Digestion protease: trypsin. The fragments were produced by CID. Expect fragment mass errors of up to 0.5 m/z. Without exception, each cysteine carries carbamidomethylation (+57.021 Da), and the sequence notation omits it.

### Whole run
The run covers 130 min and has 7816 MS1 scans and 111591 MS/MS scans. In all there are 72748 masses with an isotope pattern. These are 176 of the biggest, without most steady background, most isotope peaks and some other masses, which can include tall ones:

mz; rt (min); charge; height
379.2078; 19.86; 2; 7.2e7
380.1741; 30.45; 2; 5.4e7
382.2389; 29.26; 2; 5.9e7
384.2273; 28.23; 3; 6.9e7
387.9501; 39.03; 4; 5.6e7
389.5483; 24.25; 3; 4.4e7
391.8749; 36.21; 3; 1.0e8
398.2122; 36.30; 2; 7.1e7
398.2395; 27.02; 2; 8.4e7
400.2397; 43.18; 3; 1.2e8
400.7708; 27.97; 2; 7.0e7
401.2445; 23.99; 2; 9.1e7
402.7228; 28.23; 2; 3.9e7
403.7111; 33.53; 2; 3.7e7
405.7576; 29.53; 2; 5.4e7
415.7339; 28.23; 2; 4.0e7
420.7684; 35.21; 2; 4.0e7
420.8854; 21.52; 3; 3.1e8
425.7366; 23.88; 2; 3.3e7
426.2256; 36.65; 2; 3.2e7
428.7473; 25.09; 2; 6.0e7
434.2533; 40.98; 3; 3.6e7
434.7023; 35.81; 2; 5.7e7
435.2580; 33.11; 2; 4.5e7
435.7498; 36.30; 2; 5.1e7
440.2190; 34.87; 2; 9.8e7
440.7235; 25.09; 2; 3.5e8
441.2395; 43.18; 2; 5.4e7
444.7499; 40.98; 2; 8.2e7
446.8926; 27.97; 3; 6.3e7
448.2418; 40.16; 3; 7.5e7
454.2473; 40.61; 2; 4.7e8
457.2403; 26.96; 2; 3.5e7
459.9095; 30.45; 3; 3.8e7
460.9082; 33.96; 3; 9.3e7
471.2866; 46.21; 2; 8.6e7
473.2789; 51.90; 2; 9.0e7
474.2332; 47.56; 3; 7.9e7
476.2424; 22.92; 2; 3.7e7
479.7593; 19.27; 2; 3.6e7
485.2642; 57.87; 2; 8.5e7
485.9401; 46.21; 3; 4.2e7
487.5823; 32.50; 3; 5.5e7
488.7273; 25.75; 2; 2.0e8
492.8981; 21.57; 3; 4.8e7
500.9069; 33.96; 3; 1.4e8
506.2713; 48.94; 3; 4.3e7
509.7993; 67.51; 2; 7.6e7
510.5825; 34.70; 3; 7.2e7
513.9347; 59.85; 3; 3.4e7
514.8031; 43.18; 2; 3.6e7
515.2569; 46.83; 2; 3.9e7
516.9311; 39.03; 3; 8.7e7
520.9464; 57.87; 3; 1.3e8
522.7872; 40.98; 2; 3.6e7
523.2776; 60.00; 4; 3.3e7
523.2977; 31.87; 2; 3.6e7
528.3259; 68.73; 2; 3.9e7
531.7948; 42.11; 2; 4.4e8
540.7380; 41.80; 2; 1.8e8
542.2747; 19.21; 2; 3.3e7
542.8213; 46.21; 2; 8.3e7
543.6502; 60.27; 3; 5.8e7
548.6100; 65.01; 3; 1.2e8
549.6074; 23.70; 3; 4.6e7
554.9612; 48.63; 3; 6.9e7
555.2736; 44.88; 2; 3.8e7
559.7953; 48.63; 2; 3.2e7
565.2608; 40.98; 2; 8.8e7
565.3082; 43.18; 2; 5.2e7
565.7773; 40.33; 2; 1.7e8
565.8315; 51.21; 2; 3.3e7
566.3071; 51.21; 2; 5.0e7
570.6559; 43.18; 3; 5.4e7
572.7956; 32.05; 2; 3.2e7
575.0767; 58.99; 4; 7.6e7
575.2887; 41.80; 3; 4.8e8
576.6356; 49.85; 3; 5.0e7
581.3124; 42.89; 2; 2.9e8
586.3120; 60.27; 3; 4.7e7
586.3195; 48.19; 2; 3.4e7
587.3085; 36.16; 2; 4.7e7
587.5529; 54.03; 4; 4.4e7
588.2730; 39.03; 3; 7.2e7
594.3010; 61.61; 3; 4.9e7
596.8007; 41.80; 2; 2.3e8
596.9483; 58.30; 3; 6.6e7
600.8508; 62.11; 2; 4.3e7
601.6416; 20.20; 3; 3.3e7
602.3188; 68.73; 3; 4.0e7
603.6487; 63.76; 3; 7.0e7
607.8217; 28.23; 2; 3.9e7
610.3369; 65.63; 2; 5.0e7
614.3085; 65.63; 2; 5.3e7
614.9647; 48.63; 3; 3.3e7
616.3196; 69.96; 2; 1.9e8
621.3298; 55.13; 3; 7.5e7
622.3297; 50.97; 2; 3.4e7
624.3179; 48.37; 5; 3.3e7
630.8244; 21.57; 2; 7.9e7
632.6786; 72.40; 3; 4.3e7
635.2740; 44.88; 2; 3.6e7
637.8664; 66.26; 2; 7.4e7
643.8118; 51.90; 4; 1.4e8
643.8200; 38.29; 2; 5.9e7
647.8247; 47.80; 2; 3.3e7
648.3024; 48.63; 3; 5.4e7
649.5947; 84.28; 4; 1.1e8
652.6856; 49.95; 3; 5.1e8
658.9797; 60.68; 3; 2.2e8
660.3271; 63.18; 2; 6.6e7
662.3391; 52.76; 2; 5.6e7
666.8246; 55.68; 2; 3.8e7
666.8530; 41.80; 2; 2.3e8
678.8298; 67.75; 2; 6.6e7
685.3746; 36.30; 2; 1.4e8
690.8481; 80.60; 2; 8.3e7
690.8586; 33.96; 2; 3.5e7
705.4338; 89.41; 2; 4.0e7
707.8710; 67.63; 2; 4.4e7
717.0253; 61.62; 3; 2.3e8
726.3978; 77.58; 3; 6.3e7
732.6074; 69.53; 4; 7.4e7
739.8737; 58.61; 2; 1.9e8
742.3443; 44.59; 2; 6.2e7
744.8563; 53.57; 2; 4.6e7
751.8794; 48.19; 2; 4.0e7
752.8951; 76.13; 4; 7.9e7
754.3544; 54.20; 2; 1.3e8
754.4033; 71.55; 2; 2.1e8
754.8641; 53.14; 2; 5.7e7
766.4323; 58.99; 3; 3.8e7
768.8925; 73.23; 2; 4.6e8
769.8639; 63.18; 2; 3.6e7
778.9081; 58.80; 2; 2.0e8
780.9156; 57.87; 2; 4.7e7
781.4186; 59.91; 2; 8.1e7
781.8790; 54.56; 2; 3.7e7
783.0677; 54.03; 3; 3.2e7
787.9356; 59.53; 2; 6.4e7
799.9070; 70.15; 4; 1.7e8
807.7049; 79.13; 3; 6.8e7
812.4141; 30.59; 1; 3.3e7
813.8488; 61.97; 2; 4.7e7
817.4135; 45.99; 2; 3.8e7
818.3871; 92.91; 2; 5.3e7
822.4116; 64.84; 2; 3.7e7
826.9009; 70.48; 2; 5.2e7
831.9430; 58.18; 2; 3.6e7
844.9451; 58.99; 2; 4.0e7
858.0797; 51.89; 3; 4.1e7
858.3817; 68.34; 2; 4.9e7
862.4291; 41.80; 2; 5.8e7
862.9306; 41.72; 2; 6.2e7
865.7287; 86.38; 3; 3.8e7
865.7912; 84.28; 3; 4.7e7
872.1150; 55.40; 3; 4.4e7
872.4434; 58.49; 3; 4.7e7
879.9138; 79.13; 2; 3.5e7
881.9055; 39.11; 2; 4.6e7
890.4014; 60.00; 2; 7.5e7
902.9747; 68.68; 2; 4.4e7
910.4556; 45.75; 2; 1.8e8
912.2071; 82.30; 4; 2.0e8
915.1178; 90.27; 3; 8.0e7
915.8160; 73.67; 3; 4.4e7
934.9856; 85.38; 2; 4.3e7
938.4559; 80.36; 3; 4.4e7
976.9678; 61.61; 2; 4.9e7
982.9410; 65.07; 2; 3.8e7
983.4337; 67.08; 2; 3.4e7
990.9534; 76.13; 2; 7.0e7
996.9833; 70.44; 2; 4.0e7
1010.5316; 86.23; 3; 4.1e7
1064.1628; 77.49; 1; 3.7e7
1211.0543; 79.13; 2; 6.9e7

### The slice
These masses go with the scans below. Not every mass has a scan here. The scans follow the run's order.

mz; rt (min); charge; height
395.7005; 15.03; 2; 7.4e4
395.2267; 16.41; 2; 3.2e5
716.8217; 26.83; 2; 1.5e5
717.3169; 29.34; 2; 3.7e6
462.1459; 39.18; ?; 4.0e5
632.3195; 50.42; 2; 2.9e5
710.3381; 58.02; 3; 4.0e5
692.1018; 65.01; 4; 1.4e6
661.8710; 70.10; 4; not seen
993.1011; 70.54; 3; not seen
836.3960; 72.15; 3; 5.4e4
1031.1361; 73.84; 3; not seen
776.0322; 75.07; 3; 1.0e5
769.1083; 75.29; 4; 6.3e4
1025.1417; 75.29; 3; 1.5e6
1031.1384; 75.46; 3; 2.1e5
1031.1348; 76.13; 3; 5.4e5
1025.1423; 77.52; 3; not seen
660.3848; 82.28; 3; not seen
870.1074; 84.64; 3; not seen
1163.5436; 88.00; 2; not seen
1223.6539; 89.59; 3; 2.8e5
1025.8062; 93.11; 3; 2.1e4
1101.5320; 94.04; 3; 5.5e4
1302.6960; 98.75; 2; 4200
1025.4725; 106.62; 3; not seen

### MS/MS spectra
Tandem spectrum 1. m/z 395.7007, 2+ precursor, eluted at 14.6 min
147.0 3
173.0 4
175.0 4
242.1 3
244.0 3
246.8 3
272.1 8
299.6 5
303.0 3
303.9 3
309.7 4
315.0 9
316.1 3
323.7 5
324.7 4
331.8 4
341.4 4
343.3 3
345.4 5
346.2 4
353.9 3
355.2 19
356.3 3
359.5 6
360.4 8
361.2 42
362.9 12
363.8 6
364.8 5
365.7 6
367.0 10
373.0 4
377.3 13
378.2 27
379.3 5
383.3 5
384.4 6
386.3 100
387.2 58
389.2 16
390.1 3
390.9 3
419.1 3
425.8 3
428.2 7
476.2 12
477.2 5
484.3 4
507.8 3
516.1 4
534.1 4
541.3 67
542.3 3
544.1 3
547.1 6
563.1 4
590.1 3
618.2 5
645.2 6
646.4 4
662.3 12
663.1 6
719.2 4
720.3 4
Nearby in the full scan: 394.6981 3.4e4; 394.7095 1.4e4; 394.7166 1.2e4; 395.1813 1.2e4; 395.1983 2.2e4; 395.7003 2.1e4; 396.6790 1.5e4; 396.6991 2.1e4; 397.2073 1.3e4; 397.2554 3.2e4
Matched peaks: y1 +K (147.0) | y3 +SE (362.9) | y4 +L (476.2) | y5 +A (547.1) | y6 +D (662.3) | y7 +G (719.2) | b3 +AGD (244.0) | b4 +A (315.0) | b5 +L (428.2) | y6-NH3 (645.2) | precursor-H2O²⁺ (386.3) | y4+i (477.2) | y6+i (663.1)
Peptide: AGDALSEK
Chance of being right: 0.98

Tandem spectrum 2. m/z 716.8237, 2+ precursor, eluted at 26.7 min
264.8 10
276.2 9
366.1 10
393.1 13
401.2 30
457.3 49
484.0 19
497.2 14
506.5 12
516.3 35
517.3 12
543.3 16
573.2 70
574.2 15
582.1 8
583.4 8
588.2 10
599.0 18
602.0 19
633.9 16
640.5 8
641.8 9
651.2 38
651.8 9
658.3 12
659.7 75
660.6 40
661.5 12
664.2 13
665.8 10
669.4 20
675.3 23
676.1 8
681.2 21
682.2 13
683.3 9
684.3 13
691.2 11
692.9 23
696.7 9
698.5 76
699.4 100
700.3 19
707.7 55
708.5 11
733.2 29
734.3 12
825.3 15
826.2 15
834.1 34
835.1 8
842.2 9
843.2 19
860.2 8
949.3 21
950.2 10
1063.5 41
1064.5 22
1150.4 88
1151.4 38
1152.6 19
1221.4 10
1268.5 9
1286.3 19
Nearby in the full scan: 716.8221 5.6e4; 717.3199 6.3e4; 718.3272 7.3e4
Matched peaks: y2 +EK (276.2) | y5 +PSL (573.2) | y6 +C (733.2) | y7 +T (834.1) | y8 +D (949.3) | y9 +N (1063.5) | y10 +S (1150.4) | y11 +A (1221.4) | y12²⁺ +P (659.7) | b5 (484.0) | b6 +D (599.0) | b8 +TC (860.2) | b12 (1286.3) | b6-NH3 (582.1) | b8-H2O (842.2) | b8-NH3 (843.2) | b12-H2O (1268.5) | precursor-H2O²⁺ (707.7) | y5+i (574.2) | y6+i (734.3) | y7+i (835.1) | y8+i (950.2) | y9+i (1064.5) | y10+i (1151.4)
Peptide: NPASNDTCPSLEK
Chance of being right: 0.99

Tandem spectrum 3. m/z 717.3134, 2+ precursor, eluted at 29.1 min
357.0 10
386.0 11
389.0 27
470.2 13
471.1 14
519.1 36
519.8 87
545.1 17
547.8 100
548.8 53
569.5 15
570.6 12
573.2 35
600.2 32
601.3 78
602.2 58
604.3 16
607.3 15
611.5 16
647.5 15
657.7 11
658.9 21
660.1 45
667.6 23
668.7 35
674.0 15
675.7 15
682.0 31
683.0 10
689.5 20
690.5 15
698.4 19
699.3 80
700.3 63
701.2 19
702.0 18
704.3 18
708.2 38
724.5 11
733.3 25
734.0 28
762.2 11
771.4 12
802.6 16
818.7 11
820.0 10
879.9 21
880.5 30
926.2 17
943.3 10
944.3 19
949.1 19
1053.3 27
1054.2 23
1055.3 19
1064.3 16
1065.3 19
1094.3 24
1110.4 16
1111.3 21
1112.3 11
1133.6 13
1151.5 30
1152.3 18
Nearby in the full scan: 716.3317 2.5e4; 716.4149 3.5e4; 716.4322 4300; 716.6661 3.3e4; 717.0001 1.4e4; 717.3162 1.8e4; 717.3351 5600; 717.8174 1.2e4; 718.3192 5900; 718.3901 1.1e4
Matched peaks: y5 (573.2) | y6 +C (733.3) | y9 +N[+0.9840]DT (1064.3) | y10 +S (1151.5) | b6 (600.2) | precursor-H2O²⁺ (708.2)
Peptide: NPASN[+0.9840]DTCPSLEK
Chance of being right: 0.85

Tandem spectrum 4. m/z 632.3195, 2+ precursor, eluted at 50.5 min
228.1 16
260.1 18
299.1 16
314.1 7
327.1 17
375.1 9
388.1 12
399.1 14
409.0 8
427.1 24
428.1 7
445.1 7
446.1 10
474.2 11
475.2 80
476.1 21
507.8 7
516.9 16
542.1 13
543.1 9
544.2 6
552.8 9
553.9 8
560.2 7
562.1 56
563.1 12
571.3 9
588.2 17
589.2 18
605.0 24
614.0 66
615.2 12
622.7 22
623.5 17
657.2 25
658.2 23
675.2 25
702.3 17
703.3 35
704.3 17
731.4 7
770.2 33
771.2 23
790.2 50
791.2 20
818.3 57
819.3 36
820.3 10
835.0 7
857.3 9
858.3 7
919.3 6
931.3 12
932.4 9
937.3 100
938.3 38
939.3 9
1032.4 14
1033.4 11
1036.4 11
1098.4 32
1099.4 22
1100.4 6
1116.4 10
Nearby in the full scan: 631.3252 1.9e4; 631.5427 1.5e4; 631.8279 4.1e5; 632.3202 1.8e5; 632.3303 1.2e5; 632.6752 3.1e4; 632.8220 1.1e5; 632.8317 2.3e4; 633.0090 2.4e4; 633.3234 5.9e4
Matched peaks: y4 (475.2) | y5 +S (562.1) | y6 +I (675.2) | y7 +D (790.2) | y8 +F (937.3) | y9 +V (1036.4) | b3 +VGA (228.1) | b4 +V (327.1) | b5 +F (474.2) | b6 +D (589.2) | b7 +I (702.3) | y6-H2O (657.2) | y8-H2O (919.3) | b6-H2O (571.3) | a4 (299.1) | a5 (446.1) | y4+i (476.1) | y5+i (563.1) | y7+i (791.2) | y8+i (938.3)
Peptide: VGAVFDISNADR
Chance of being right: 0.99

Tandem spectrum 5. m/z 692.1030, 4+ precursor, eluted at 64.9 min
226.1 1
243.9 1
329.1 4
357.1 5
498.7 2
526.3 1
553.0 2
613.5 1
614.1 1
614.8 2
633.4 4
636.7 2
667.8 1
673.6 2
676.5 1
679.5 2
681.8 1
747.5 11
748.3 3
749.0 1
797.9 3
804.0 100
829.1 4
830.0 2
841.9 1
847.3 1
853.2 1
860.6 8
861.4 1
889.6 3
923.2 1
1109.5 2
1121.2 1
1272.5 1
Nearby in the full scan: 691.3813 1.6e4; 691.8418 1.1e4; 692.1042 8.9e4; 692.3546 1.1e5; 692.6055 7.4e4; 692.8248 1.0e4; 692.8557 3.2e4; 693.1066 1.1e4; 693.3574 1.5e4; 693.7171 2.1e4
Matched peaks: y11²⁺ (633.4) | y13²⁺ +LN[+0.9840] (747.5) | y14²⁺ +Y (829.1) | y21³⁺ (804.0) | y23³⁺ +GL (860.6) | y24³⁺ +S (889.6) | b4 (357.1) | b11 (1109.5) | b12 +Y (1272.5) | a4 (329.1)
Peptide: VSGLPAPDVSWYLN[+0.9840]GRPVQSDELHK
Chance of being right: 0.85

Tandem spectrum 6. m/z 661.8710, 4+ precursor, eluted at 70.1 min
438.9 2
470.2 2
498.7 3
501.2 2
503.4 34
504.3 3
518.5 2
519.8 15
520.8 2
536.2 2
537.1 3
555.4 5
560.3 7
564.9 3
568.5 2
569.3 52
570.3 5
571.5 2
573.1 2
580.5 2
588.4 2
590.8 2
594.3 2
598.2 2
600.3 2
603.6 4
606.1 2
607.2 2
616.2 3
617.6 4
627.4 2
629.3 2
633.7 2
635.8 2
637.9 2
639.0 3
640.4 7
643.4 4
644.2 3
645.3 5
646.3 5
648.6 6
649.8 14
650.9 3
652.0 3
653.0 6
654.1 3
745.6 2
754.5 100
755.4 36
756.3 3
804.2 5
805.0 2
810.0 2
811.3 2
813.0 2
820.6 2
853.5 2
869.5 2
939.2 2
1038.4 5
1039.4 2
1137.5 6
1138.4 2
Matched peaks: y5 (501.2) | y14²⁺ (754.5) | y14³⁺ (503.4) | y15²⁺ +V (804.2) | b9 (1038.4) | b9²⁺ (519.8) | b10 +V (1137.5) | b6-H2O (643.4) | b9+i (1039.4) | b10+i (1138.4)
Peptide: TEHVPPYDVVPSMRPIILVGPSLK
Chance of being right: 0.90

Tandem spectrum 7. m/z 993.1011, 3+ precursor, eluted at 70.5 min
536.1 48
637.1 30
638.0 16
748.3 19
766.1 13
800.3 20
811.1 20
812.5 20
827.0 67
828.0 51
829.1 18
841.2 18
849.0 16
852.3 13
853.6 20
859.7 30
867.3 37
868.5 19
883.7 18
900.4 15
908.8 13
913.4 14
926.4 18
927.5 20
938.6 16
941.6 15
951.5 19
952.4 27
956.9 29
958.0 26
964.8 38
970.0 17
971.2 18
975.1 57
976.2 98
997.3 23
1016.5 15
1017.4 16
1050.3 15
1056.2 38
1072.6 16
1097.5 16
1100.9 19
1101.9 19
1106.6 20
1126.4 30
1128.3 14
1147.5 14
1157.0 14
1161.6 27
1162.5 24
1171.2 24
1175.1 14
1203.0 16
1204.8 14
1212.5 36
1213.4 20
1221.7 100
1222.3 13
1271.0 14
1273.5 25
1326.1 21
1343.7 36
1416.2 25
Matched peaks: y7 (867.3) | y9 +MQ (1126.4) | y10 +F (1273.5) | y21²⁺ (1343.7) | b16²⁺ (1056.2) | b17²⁺ +T (1106.6) | b22²⁺ (1416.2) | b17-H2O²⁺ (1097.5) | b4 or y4 (536.1) | y5 or y10²⁺ (637.1) | b14²⁺ or b7 (926.4) | b19-H2O²⁺ or y19-H2O²⁺ (1212.5) | y19²⁺ or b19²⁺ (1221.7) | y7+i (868.5)
Peptide: YQEDFENMKDQIYFMQTETPEYK
Chance of being right: 0.99

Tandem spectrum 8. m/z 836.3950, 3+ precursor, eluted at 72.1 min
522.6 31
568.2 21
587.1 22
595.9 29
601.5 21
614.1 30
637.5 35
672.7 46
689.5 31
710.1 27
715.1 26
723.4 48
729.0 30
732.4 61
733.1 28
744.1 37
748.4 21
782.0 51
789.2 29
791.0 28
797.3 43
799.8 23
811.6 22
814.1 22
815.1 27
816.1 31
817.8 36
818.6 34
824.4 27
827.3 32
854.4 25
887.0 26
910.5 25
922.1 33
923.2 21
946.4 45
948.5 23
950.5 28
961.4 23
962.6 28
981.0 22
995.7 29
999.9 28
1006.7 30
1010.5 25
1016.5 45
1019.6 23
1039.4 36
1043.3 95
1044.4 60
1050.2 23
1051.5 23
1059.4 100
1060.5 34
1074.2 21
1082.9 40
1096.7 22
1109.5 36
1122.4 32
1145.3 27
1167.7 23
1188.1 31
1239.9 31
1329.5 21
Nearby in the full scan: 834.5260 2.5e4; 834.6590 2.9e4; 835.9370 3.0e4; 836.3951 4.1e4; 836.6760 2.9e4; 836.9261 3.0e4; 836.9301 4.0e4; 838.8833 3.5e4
Matched peaks: y7 (946.4) | y8 +P (1043.3) | b10²⁺ (595.9) | b13²⁺ +TAT (732.4) | b15²⁺ +PF (854.4) | b17²⁺ +YQ (999.9) | y17-H2O²⁺ (1019.6) | y8+i (1044.4)
Peptide: HDVVDYNYLATATPFYQTTMR with an M+1 precursor
Chance of being right: 0.55

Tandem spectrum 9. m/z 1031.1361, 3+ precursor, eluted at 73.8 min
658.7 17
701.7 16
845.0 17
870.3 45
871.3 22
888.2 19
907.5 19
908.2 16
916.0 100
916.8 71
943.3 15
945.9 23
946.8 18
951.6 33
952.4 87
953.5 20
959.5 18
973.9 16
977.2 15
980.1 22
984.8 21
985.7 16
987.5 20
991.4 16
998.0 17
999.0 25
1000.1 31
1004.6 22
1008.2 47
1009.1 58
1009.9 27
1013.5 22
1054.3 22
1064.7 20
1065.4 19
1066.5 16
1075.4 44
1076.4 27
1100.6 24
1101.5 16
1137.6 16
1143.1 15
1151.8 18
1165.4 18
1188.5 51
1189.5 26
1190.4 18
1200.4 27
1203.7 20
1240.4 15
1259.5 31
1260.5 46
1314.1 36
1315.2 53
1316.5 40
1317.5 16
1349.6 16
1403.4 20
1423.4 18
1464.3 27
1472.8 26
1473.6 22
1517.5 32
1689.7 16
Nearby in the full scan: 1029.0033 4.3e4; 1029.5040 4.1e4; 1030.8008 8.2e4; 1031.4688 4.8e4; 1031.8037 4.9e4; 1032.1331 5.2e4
Matched peaks: y7 (871.3) | y12²⁺ (701.7) | y13 +D (1517.5) | y17²⁺ (952.4) | y18²⁺ +L (1008.2) | y19²⁺ +L (1065.4) | y20²⁺ +A (1100.6) | y21²⁺ +E (1165.4) | b9 (1075.4) | b10 +L (1188.5) | b11 +A (1259.5) | b15²⁺ (845.0) | b18²⁺ +SNG (973.9) | b19²⁺ +C (1054.3) | b23²⁺ (1314.1) | b24²⁺ +A (1349.6) | b26²⁺ +FV (1472.8) | b22-H2O²⁺ (1240.4) | b12²⁺ or y11²⁺ (658.7) | b16²⁺ or y15²⁺ (888.2) | b9+i (1076.4) | b10+i (1189.5)
Peptide: M[+15.9949]KEEEVEALLAGQEDSNGCIN[+0.9840]YEAFVK with an M+1 precursor
Chance of being right: 0.60
Lower-ranked matches: M[+15.9949]KEEEVEALLAGQ[+0.9840]EDSNGCINYEAFVK with an M+1 precursor (prob. 0.25); M[+15.9949]KEEEVEALLAGQEDSN[+0.9840]GCIN[+0.9840]YEAFVK (prob. 0.05)

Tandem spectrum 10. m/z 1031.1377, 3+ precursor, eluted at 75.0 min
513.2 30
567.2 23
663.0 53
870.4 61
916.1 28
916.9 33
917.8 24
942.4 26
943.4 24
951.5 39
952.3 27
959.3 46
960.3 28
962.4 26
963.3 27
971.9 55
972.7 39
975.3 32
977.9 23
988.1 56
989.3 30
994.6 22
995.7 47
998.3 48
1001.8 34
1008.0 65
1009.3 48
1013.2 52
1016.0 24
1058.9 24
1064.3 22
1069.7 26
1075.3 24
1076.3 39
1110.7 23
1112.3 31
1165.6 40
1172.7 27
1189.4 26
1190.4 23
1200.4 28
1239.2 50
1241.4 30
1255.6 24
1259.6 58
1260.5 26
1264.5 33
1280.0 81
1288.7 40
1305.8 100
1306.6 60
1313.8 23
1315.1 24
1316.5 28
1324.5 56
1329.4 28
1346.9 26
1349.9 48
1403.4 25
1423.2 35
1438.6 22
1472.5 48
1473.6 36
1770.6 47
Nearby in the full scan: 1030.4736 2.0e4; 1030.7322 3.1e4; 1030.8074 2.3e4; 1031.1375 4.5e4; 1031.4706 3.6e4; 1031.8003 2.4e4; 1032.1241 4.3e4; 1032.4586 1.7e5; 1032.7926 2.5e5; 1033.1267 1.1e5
Matched peaks: y7 (870.4) | y10 +GCI (1200.4) | y16²⁺ (916.9) | y17²⁺ +A (952.3) | b8 (962.4) | b9 +L (1075.3) | b11 +LA (1259.6) | b12 +G (1316.5) | b24²⁺ (1349.9) | b25²⁺ +F (1423.2) | y26²⁺ or b26²⁺ (1472.5) | b11+i (1260.5)
Peptide: M[+15.9949]KEEEVEALLAGQEDSN[+0.9840]GCINYEAFVK with an M+1 precursor
Chance of being right: 0.85

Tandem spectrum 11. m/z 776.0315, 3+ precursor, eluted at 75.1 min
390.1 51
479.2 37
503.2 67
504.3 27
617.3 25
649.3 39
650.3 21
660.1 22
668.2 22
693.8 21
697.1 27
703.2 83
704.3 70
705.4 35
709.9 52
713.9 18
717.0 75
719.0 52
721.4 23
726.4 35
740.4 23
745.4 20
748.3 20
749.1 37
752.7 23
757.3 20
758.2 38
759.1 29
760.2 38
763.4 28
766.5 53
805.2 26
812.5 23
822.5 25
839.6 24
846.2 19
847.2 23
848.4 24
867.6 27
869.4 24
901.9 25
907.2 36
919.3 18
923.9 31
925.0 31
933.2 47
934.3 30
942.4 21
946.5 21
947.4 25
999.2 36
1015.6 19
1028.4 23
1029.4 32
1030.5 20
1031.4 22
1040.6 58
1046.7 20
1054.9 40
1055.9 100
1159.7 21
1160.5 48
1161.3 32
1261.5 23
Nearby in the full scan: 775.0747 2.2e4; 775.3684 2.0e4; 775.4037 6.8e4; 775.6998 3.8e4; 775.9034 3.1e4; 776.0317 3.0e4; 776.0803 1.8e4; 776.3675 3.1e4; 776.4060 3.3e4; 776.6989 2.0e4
Matched peaks: y4 (479.2) | y6 +GI (649.3) | y7 +V (748.3) | y8 +G (805.2) | y14²⁺ (709.9) | b6 (703.2) | b7 +G (760.2) | b8 +F (907.2) | b13²⁺ (697.1) | b17²⁺ (867.6) | b18²⁺ +I (923.9) | b20²⁺ +NF (1054.9) | y6+i (650.3)
Peptide: CDACPVGFTGPMVQGVGINFAK with an M+1 precursor
Chance of being right: 0.85

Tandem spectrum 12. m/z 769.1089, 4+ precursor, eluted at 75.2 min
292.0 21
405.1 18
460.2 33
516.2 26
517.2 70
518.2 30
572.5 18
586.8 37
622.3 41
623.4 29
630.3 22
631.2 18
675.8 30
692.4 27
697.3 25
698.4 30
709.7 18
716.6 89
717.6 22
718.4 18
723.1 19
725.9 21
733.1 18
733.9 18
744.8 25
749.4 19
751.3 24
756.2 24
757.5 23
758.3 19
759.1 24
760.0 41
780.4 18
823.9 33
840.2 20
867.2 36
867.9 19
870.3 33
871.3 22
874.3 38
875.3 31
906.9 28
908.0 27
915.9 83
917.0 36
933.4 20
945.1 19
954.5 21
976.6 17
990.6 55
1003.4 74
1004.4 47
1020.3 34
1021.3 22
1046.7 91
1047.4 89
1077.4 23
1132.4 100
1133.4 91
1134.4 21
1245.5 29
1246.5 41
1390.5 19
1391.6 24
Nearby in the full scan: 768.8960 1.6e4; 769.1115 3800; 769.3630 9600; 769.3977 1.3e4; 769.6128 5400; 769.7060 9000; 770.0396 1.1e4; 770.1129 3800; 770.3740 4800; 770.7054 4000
Matched peaks: y6 (756.2) | y7 +N (870.3) | y9²⁺ +CI (572.5) | y13²⁺ (759.1) | y16²⁺ +GQE (915.9) | b10²⁺ (586.8) | b11²⁺ +A (622.3) | y16-H2O²⁺ (906.9) | b5-NH3 (630.3) | y7+i (871.3)
Peptide: MKEEEVEALLAGQEDSNGCINYEAFVK
Chance of being right: 0.90

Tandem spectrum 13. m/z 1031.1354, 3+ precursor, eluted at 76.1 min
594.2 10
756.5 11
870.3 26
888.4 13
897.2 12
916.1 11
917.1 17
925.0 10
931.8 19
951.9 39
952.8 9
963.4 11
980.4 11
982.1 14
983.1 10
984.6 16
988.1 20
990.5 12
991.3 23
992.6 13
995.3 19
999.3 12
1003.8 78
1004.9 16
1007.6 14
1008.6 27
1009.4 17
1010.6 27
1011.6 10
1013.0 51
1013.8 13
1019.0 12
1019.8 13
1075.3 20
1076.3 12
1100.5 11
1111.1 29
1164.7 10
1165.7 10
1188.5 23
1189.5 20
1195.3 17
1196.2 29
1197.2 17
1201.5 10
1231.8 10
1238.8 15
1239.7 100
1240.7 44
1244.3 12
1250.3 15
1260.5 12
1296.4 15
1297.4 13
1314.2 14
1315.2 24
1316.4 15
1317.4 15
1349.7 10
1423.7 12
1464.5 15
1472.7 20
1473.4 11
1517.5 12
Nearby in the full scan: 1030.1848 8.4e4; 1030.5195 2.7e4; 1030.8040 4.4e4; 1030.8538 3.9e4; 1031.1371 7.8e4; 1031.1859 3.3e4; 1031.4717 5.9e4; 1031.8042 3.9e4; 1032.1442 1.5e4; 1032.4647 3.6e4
Matched peaks: y7 (870.3) | y13 (1517.5) | y17²⁺ (951.9) | y18²⁺ +L (1008.6) | y20²⁺ +AL (1100.5) | b9 (1075.3) | b10 +L (1188.5) | b20²⁺ (1111.1) | b23²⁺ +NYE (1314.2) | b24²⁺ +A (1349.7) | b9+i (1076.3) | b10+i (1189.5)
Peptide: M[+15.9949]KEEEVEALLAGQEDSN[+0.9840]GCINYEAFVK with an M+1 precursor
Chance of being right: 0.70
Lower-ranked matches: M[+15.9949]KEEEVEALLAGQEDSNGCIN[+0.9840]YEAFVK with an M+1 precursor (prob. 0.15)

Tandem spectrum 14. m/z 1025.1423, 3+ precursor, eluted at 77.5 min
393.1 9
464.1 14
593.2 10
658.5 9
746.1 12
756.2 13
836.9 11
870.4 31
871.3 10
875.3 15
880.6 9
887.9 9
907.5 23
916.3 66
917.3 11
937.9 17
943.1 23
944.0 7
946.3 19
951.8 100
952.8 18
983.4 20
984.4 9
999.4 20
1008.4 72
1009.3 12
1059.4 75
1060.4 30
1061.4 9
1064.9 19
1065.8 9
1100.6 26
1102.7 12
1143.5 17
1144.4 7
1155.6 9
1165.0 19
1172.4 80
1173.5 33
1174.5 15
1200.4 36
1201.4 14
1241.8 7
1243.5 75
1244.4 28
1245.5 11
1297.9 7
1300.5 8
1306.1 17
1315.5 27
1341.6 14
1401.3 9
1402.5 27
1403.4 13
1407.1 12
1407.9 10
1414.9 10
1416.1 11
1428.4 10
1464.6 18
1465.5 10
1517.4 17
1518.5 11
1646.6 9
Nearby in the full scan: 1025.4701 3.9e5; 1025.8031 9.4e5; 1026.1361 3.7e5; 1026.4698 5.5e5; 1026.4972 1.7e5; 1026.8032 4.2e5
The same neutral mass as scan 12, at another charge, but 2 min later. Shared peaks include scan 12's y6, y7 and y16²⁺.
Matched peaks: y3 +FVK (393.1) | y4 +A (464.1) | y5 +E (593.2) | y6 +Y (756.2) | y7 +N (870.4) | y8 +I (983.4) | y9 +C (1143.5) | y10 +G (1200.4) | y16²⁺ (916.3) | y17²⁺ +A (951.8) | y18²⁺ +L (1008.4) | y19²⁺ +L (1064.9) | y21²⁺ +EA (1165.0) | b6 (746.1) | b7 +E (875.3) | b8 +A (946.3) | b9 +L (1059.4) | b10 +L (1172.4) | b11 +A (1243.5) | b12 +G (1300.5) | b13 +Q (1428.4) | b15²⁺ +ED (836.9) | b16²⁺ +S (880.6) | b20²⁺ (1102.7) | b23²⁺ +NYE (1306.1) | b25²⁺ +AF (1414.9) | b26²⁺ +V (1464.6) | y21-H2O²⁺ or b10-NH3 (1155.6) | y7+i (871.3) | y8+i (984.4) | b9+i (1060.4) | b10+i (1173.5) | y10+i (1201.4) | b11+i (1244.4)
Peptide: MKEEEVEALLAGQEDSNGCINYEAFVK
Chance of being right: 0.99

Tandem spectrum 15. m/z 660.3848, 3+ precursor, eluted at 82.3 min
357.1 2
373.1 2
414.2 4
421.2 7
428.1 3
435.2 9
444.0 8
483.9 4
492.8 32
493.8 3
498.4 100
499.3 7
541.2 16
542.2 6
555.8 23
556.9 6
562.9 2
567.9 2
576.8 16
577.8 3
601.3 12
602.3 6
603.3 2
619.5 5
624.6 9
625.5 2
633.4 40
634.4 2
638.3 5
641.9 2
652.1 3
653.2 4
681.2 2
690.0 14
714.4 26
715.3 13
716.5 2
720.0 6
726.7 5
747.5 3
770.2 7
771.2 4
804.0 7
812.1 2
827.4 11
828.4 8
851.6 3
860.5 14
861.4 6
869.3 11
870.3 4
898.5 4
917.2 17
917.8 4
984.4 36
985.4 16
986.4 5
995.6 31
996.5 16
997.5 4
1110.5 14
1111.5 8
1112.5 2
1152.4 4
Matched peaks: y3 +IIK (373.1) | y5 +DL (601.3) | y6 +L (714.4) | y7 +I (827.4) | y8 +A (898.5) | y9 +P (995.6) | y9²⁺ (498.4) | y10 +D (1110.5) | y10²⁺ (555.8) | y13²⁺ +DNV (720.0) | b3 +KEV (357.1) | b4 +A (428.1) | b7 +LDN (770.2) | b8 +V (869.3) | b8²⁺ (435.2) | b9 +D (984.4) | b9²⁺ (492.8) | b11 +PA (1152.4) | b11²⁺ (576.8) | b12²⁺ +I (633.4) | b13²⁺ +L (690.0) | b15²⁺ +DL (804.0) | b16²⁺ +I (860.5) | b6-H2O (638.3) | b5 or b10²⁺ (541.2) | b12-H2O²⁺ or b12-NH3²⁺ (624.6) | b17²⁺ or y17-H2O²⁺ (917.2) | y5+i (602.3) | y6+i (715.3) | b7+i (771.2) | y7+i (828.4) | b8+i (870.3) | b9+i (985.4) | y9+i (996.5) | y10+i (1111.5)
Peptide: KEVALDNVDPAILDLIIK
Chance of being right: 0.99

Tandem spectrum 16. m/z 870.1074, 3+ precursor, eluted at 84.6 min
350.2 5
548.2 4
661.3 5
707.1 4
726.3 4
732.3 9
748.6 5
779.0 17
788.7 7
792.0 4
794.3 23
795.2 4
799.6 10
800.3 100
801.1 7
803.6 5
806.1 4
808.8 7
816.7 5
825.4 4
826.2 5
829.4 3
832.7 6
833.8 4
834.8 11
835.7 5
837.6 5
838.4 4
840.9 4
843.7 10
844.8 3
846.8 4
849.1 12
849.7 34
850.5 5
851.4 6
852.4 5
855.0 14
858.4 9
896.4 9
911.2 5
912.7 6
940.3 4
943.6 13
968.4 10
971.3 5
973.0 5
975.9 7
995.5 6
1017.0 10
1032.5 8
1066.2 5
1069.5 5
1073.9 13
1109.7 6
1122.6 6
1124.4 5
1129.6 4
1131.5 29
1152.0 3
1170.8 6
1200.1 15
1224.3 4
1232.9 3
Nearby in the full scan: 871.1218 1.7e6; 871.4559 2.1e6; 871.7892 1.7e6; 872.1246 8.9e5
Matched peaks: no ion series assigned
Peptide: no reliable match

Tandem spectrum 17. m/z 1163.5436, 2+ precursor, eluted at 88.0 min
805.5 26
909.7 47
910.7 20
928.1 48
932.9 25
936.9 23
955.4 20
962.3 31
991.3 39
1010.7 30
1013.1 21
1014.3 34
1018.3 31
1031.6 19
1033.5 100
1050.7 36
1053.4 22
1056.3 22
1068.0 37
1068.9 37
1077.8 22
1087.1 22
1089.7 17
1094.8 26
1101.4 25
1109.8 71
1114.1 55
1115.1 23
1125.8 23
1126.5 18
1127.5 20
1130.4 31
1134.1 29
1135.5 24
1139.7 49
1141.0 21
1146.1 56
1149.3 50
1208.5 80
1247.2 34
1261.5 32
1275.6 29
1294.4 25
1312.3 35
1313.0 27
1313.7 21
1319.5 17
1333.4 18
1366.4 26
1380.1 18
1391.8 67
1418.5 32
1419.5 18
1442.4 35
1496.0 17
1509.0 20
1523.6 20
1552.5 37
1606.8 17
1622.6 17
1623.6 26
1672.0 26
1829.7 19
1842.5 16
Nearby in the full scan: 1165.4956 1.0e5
Matched peaks: y8 (805.5) | y14 (1418.5) | b12-H2O (1275.6) | b18-NH3 (1829.7) | y14+i (1419.5)
Peptide: CDACPVGFTGPMVQGVGINFAK with an M+1 precursor
Chance of being right: 0.20
Lower-ranked matches: CDACPVGFTGPMVQ[+0.9840]GVGINFAK (prob. 0.15)
The extra dalton could be deamidation or an isotope peak.

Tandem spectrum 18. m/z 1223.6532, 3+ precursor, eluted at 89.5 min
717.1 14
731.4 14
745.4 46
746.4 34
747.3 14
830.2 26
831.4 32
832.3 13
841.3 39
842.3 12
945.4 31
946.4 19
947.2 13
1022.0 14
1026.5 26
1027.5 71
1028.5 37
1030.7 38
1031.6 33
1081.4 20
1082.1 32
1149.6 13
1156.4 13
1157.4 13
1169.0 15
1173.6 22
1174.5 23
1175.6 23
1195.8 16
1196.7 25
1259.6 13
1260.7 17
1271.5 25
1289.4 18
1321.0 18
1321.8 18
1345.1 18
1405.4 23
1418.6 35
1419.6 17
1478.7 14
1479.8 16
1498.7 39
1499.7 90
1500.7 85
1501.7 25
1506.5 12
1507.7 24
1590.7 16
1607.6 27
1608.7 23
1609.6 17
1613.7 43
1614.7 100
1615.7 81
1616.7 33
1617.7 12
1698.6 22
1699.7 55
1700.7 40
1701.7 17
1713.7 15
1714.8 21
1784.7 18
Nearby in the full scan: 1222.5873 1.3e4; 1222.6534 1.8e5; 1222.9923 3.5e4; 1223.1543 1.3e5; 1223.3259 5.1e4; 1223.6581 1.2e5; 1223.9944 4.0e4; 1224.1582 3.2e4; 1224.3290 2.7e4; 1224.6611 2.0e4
Matched peaks: y7 (841.3) | y8 +W (1027.5) | y12 (1478.7) | y13 +E (1607.6) | y17²⁺ (1030.7) | y18²⁺ +T (1081.4) | y20²⁺ +TQ (1195.8) | y21²⁺ +Q (1259.6) | y23²⁺ +GI (1345.1) | y29²⁺ (1713.7) | b13 (1507.7) | b23²⁺ (1321.0) | y7+i (842.3) | y8+i (1028.5)
Peptide: LQ[+0.9840]VFLNTYGIQTQTPQQVEPIQIWPQQELVK with an M+1 precursor
Chance of being right: 0.20
Lower-ranked matches: LQVFLNTYGIQTQTPQ[+0.9840]QVEPIQIWPQQELVK with an M+1 precursor (prob. 0.10); LQVFLNTYGIQTQ[+0.9840]TPQQ[+0.9840]VEPIQIWPQQELVK (prob. 0.10); LQVFLNTYGIQTQ[+0.9840]TPQ[+0.9840]QVEPIQIWPQQELVK (prob. 0.10)

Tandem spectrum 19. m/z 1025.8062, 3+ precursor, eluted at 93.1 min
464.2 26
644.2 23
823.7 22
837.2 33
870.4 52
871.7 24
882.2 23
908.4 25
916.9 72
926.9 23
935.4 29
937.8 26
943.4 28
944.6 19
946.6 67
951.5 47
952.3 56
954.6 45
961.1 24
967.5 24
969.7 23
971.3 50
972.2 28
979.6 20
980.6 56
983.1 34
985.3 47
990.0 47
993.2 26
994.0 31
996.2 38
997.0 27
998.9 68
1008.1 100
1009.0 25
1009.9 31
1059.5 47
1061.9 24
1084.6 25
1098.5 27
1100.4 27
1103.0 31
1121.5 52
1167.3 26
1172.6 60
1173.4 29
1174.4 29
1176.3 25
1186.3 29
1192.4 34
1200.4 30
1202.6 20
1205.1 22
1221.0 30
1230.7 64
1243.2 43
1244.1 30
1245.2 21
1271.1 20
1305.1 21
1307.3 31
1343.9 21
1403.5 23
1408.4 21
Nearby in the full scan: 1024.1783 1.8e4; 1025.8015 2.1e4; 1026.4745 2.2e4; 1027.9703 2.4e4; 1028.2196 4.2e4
Matched peaks: y4 (464.2) | y7 +NYE (870.4) | y10 +GCI (1200.4) | y14²⁺ (823.7) | y16²⁺ +GQ (916.9) | y17²⁺ +A (952.3) | y20²⁺ +ALL (1100.4) | y24²⁺ (1343.9) | y25²⁺ +E (1408.4) | b8 (946.6) | b9 +L (1059.5) | b10 +L (1172.6) | b15²⁺ (837.2) | b20²⁺ (1103.0)
Peptide: MKEEEVEALLAGQEDSN[+0.9840]GCINYEAFVK with an M+1 precursor
Chance of being right: 0.85

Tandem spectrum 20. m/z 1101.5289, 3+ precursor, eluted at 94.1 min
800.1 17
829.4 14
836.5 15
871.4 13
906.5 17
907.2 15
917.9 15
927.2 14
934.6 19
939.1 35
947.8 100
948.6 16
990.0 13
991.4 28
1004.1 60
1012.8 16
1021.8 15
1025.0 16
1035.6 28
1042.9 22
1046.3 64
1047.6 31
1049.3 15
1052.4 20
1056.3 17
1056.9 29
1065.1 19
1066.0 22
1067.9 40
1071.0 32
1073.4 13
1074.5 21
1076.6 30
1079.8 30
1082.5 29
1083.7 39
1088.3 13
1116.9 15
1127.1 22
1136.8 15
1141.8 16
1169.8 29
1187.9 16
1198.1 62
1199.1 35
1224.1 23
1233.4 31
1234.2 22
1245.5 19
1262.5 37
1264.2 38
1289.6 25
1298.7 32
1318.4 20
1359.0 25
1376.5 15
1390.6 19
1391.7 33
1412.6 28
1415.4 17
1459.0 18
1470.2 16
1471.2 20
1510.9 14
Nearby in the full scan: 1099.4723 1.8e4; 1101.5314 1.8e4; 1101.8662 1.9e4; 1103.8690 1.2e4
Matched peaks: y7 (829.4) | y17²⁺ (947.8) | y18²⁺ +L (1004.1) | y21²⁺ +ETT (1169.8) | y22²⁺ +G (1198.1) | y26²⁺ (1412.6) | b7 (836.5) | b8 +A (907.2) | b13-H2O (1390.6)
Peptide: SLYDDIEAGETTLPGDAIHTMIENLQPETK with an M+1 precursor
Chance of being right: 0.35
Lower-ranked matches: SLYDDIEAGETTLPGDAIHTMIEN[+0.9840]LQPETK (prob. 0.05)

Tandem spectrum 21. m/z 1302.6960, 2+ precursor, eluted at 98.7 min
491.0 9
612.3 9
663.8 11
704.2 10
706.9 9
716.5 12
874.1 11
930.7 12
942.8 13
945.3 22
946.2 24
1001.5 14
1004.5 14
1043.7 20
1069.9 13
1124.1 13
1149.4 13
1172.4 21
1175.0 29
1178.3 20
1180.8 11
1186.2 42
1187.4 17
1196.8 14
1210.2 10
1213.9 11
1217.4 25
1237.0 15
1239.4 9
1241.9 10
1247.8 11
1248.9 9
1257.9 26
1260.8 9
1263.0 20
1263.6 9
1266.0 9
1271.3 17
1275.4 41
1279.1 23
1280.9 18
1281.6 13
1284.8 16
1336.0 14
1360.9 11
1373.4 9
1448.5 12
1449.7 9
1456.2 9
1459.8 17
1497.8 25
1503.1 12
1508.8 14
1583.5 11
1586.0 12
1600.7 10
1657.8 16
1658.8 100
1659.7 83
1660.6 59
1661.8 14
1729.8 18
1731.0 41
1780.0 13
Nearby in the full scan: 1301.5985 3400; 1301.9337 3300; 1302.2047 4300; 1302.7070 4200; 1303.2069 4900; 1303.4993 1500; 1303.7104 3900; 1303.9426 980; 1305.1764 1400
Matched peaks: no ion series assigned
Peptide: unassigned

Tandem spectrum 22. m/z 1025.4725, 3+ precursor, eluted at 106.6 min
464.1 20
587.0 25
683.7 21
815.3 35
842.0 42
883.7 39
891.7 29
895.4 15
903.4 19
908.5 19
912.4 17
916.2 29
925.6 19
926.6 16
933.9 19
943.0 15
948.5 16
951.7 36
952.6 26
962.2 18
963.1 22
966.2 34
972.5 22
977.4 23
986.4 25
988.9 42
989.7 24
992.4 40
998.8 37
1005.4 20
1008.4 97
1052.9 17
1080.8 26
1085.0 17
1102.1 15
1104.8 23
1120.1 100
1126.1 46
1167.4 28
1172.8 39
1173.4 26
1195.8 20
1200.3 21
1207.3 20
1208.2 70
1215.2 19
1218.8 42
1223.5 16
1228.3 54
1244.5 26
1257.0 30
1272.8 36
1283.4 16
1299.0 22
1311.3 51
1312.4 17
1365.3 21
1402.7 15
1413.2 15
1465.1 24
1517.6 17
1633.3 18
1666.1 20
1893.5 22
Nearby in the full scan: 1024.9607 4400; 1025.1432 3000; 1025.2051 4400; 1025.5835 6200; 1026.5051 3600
Relative to scan 14, this peptide measures about 0.99 Da heavier. Shared peaks include that scan's b10, y4, y10, y17²⁺ and y18²⁺.
Matched peaks: y4 (464.1) | y10 (1200.3) | y12 +SN[+0.9840] (1402.7) | y13 +D (1517.6) | y17²⁺ (951.7) | y18²⁺ +L (1008.4) | b10 (1172.8) | b10²⁺ (587.0) | b18²⁺ (966.2) | b26²⁺ (1465.1) | y17-H2O²⁺ (943.0)
Peptide: MKEEEVEALLAGQEDSN[+0.9840]GCINYEAFVK
Chance of being right: 0.75
Lower-ranked matches: MKEEEVEALLAGQEDSNGCIN[+0.9840]YEAFVK (prob. 0.10)
Too few site-determining ions to place the modification firmly.

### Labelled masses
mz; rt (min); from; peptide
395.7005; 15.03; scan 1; AGDALSEK
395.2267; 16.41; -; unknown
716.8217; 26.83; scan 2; NPASNDTCPSLEK
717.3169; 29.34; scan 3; NPASN[+0.9840]DTCPSLEK
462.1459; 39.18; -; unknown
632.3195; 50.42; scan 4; VGAVFDISNADR
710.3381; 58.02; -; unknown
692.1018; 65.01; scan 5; VSGLPAPDVSWYLN[+0.9840]GRPVQSDELHK
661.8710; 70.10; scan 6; TEHVPPYDVVPSMRPIILVGPSLK
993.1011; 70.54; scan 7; YQEDFENMKDQIYFMQTETPEYK
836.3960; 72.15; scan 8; HDVVDYNYLATATPFYQTTMR with an M+1 precursor (uncertain)
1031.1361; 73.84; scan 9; M[+15.9949]KEEEVEALLAGQEDSNGCIN[+0.9840]YEAFVK with an M+1 precursor (modification uncertain)
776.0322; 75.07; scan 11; CDACPVGFTGPMVQGVGINFAK with an M+1 precursor
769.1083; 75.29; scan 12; MKEEEVEALLAGQEDSNGCINYEAFVK
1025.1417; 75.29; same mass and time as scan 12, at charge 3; MKEEEVEALLAGQEDSNGCINYEAFVK
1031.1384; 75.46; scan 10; M[+15.9949]KEEEVEALLAGQEDSN[+0.9840]GCINYEAFVK with an M+1 precursor
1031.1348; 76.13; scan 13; M[+15.9949]KEEEVEALLAGQEDSN[+0.9840]GCINYEAFVK with an M+1 precursor (uncertain)
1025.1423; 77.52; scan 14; MKEEEVEALLAGQEDSNGCINYEAFVK
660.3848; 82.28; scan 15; KEVALDNVDPAILDLIIK
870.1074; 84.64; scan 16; unknown
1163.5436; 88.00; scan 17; CDACPVGFTGPMVQGVGINFAK with an M+1 precursor (only a guess)
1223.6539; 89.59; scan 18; LQ[+0.9840]VFLNTYGIQTQTPQQVEPIQIWPQQELVK with an M+1 precursor (only a guess)
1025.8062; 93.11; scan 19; MKEEEVEALLAGQEDSN[+0.9840]GCINYEAFVK with an M+1 precursor
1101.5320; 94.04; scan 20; SLYDDIEAGETTLPGDAIHTMIENLQPETK with an M+1 precursor (only a guess)
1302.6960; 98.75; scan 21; unknown
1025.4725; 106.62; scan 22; MKEEEVEALLAGQEDSN[+0.9840]GCINYEAFVK (site uncertain)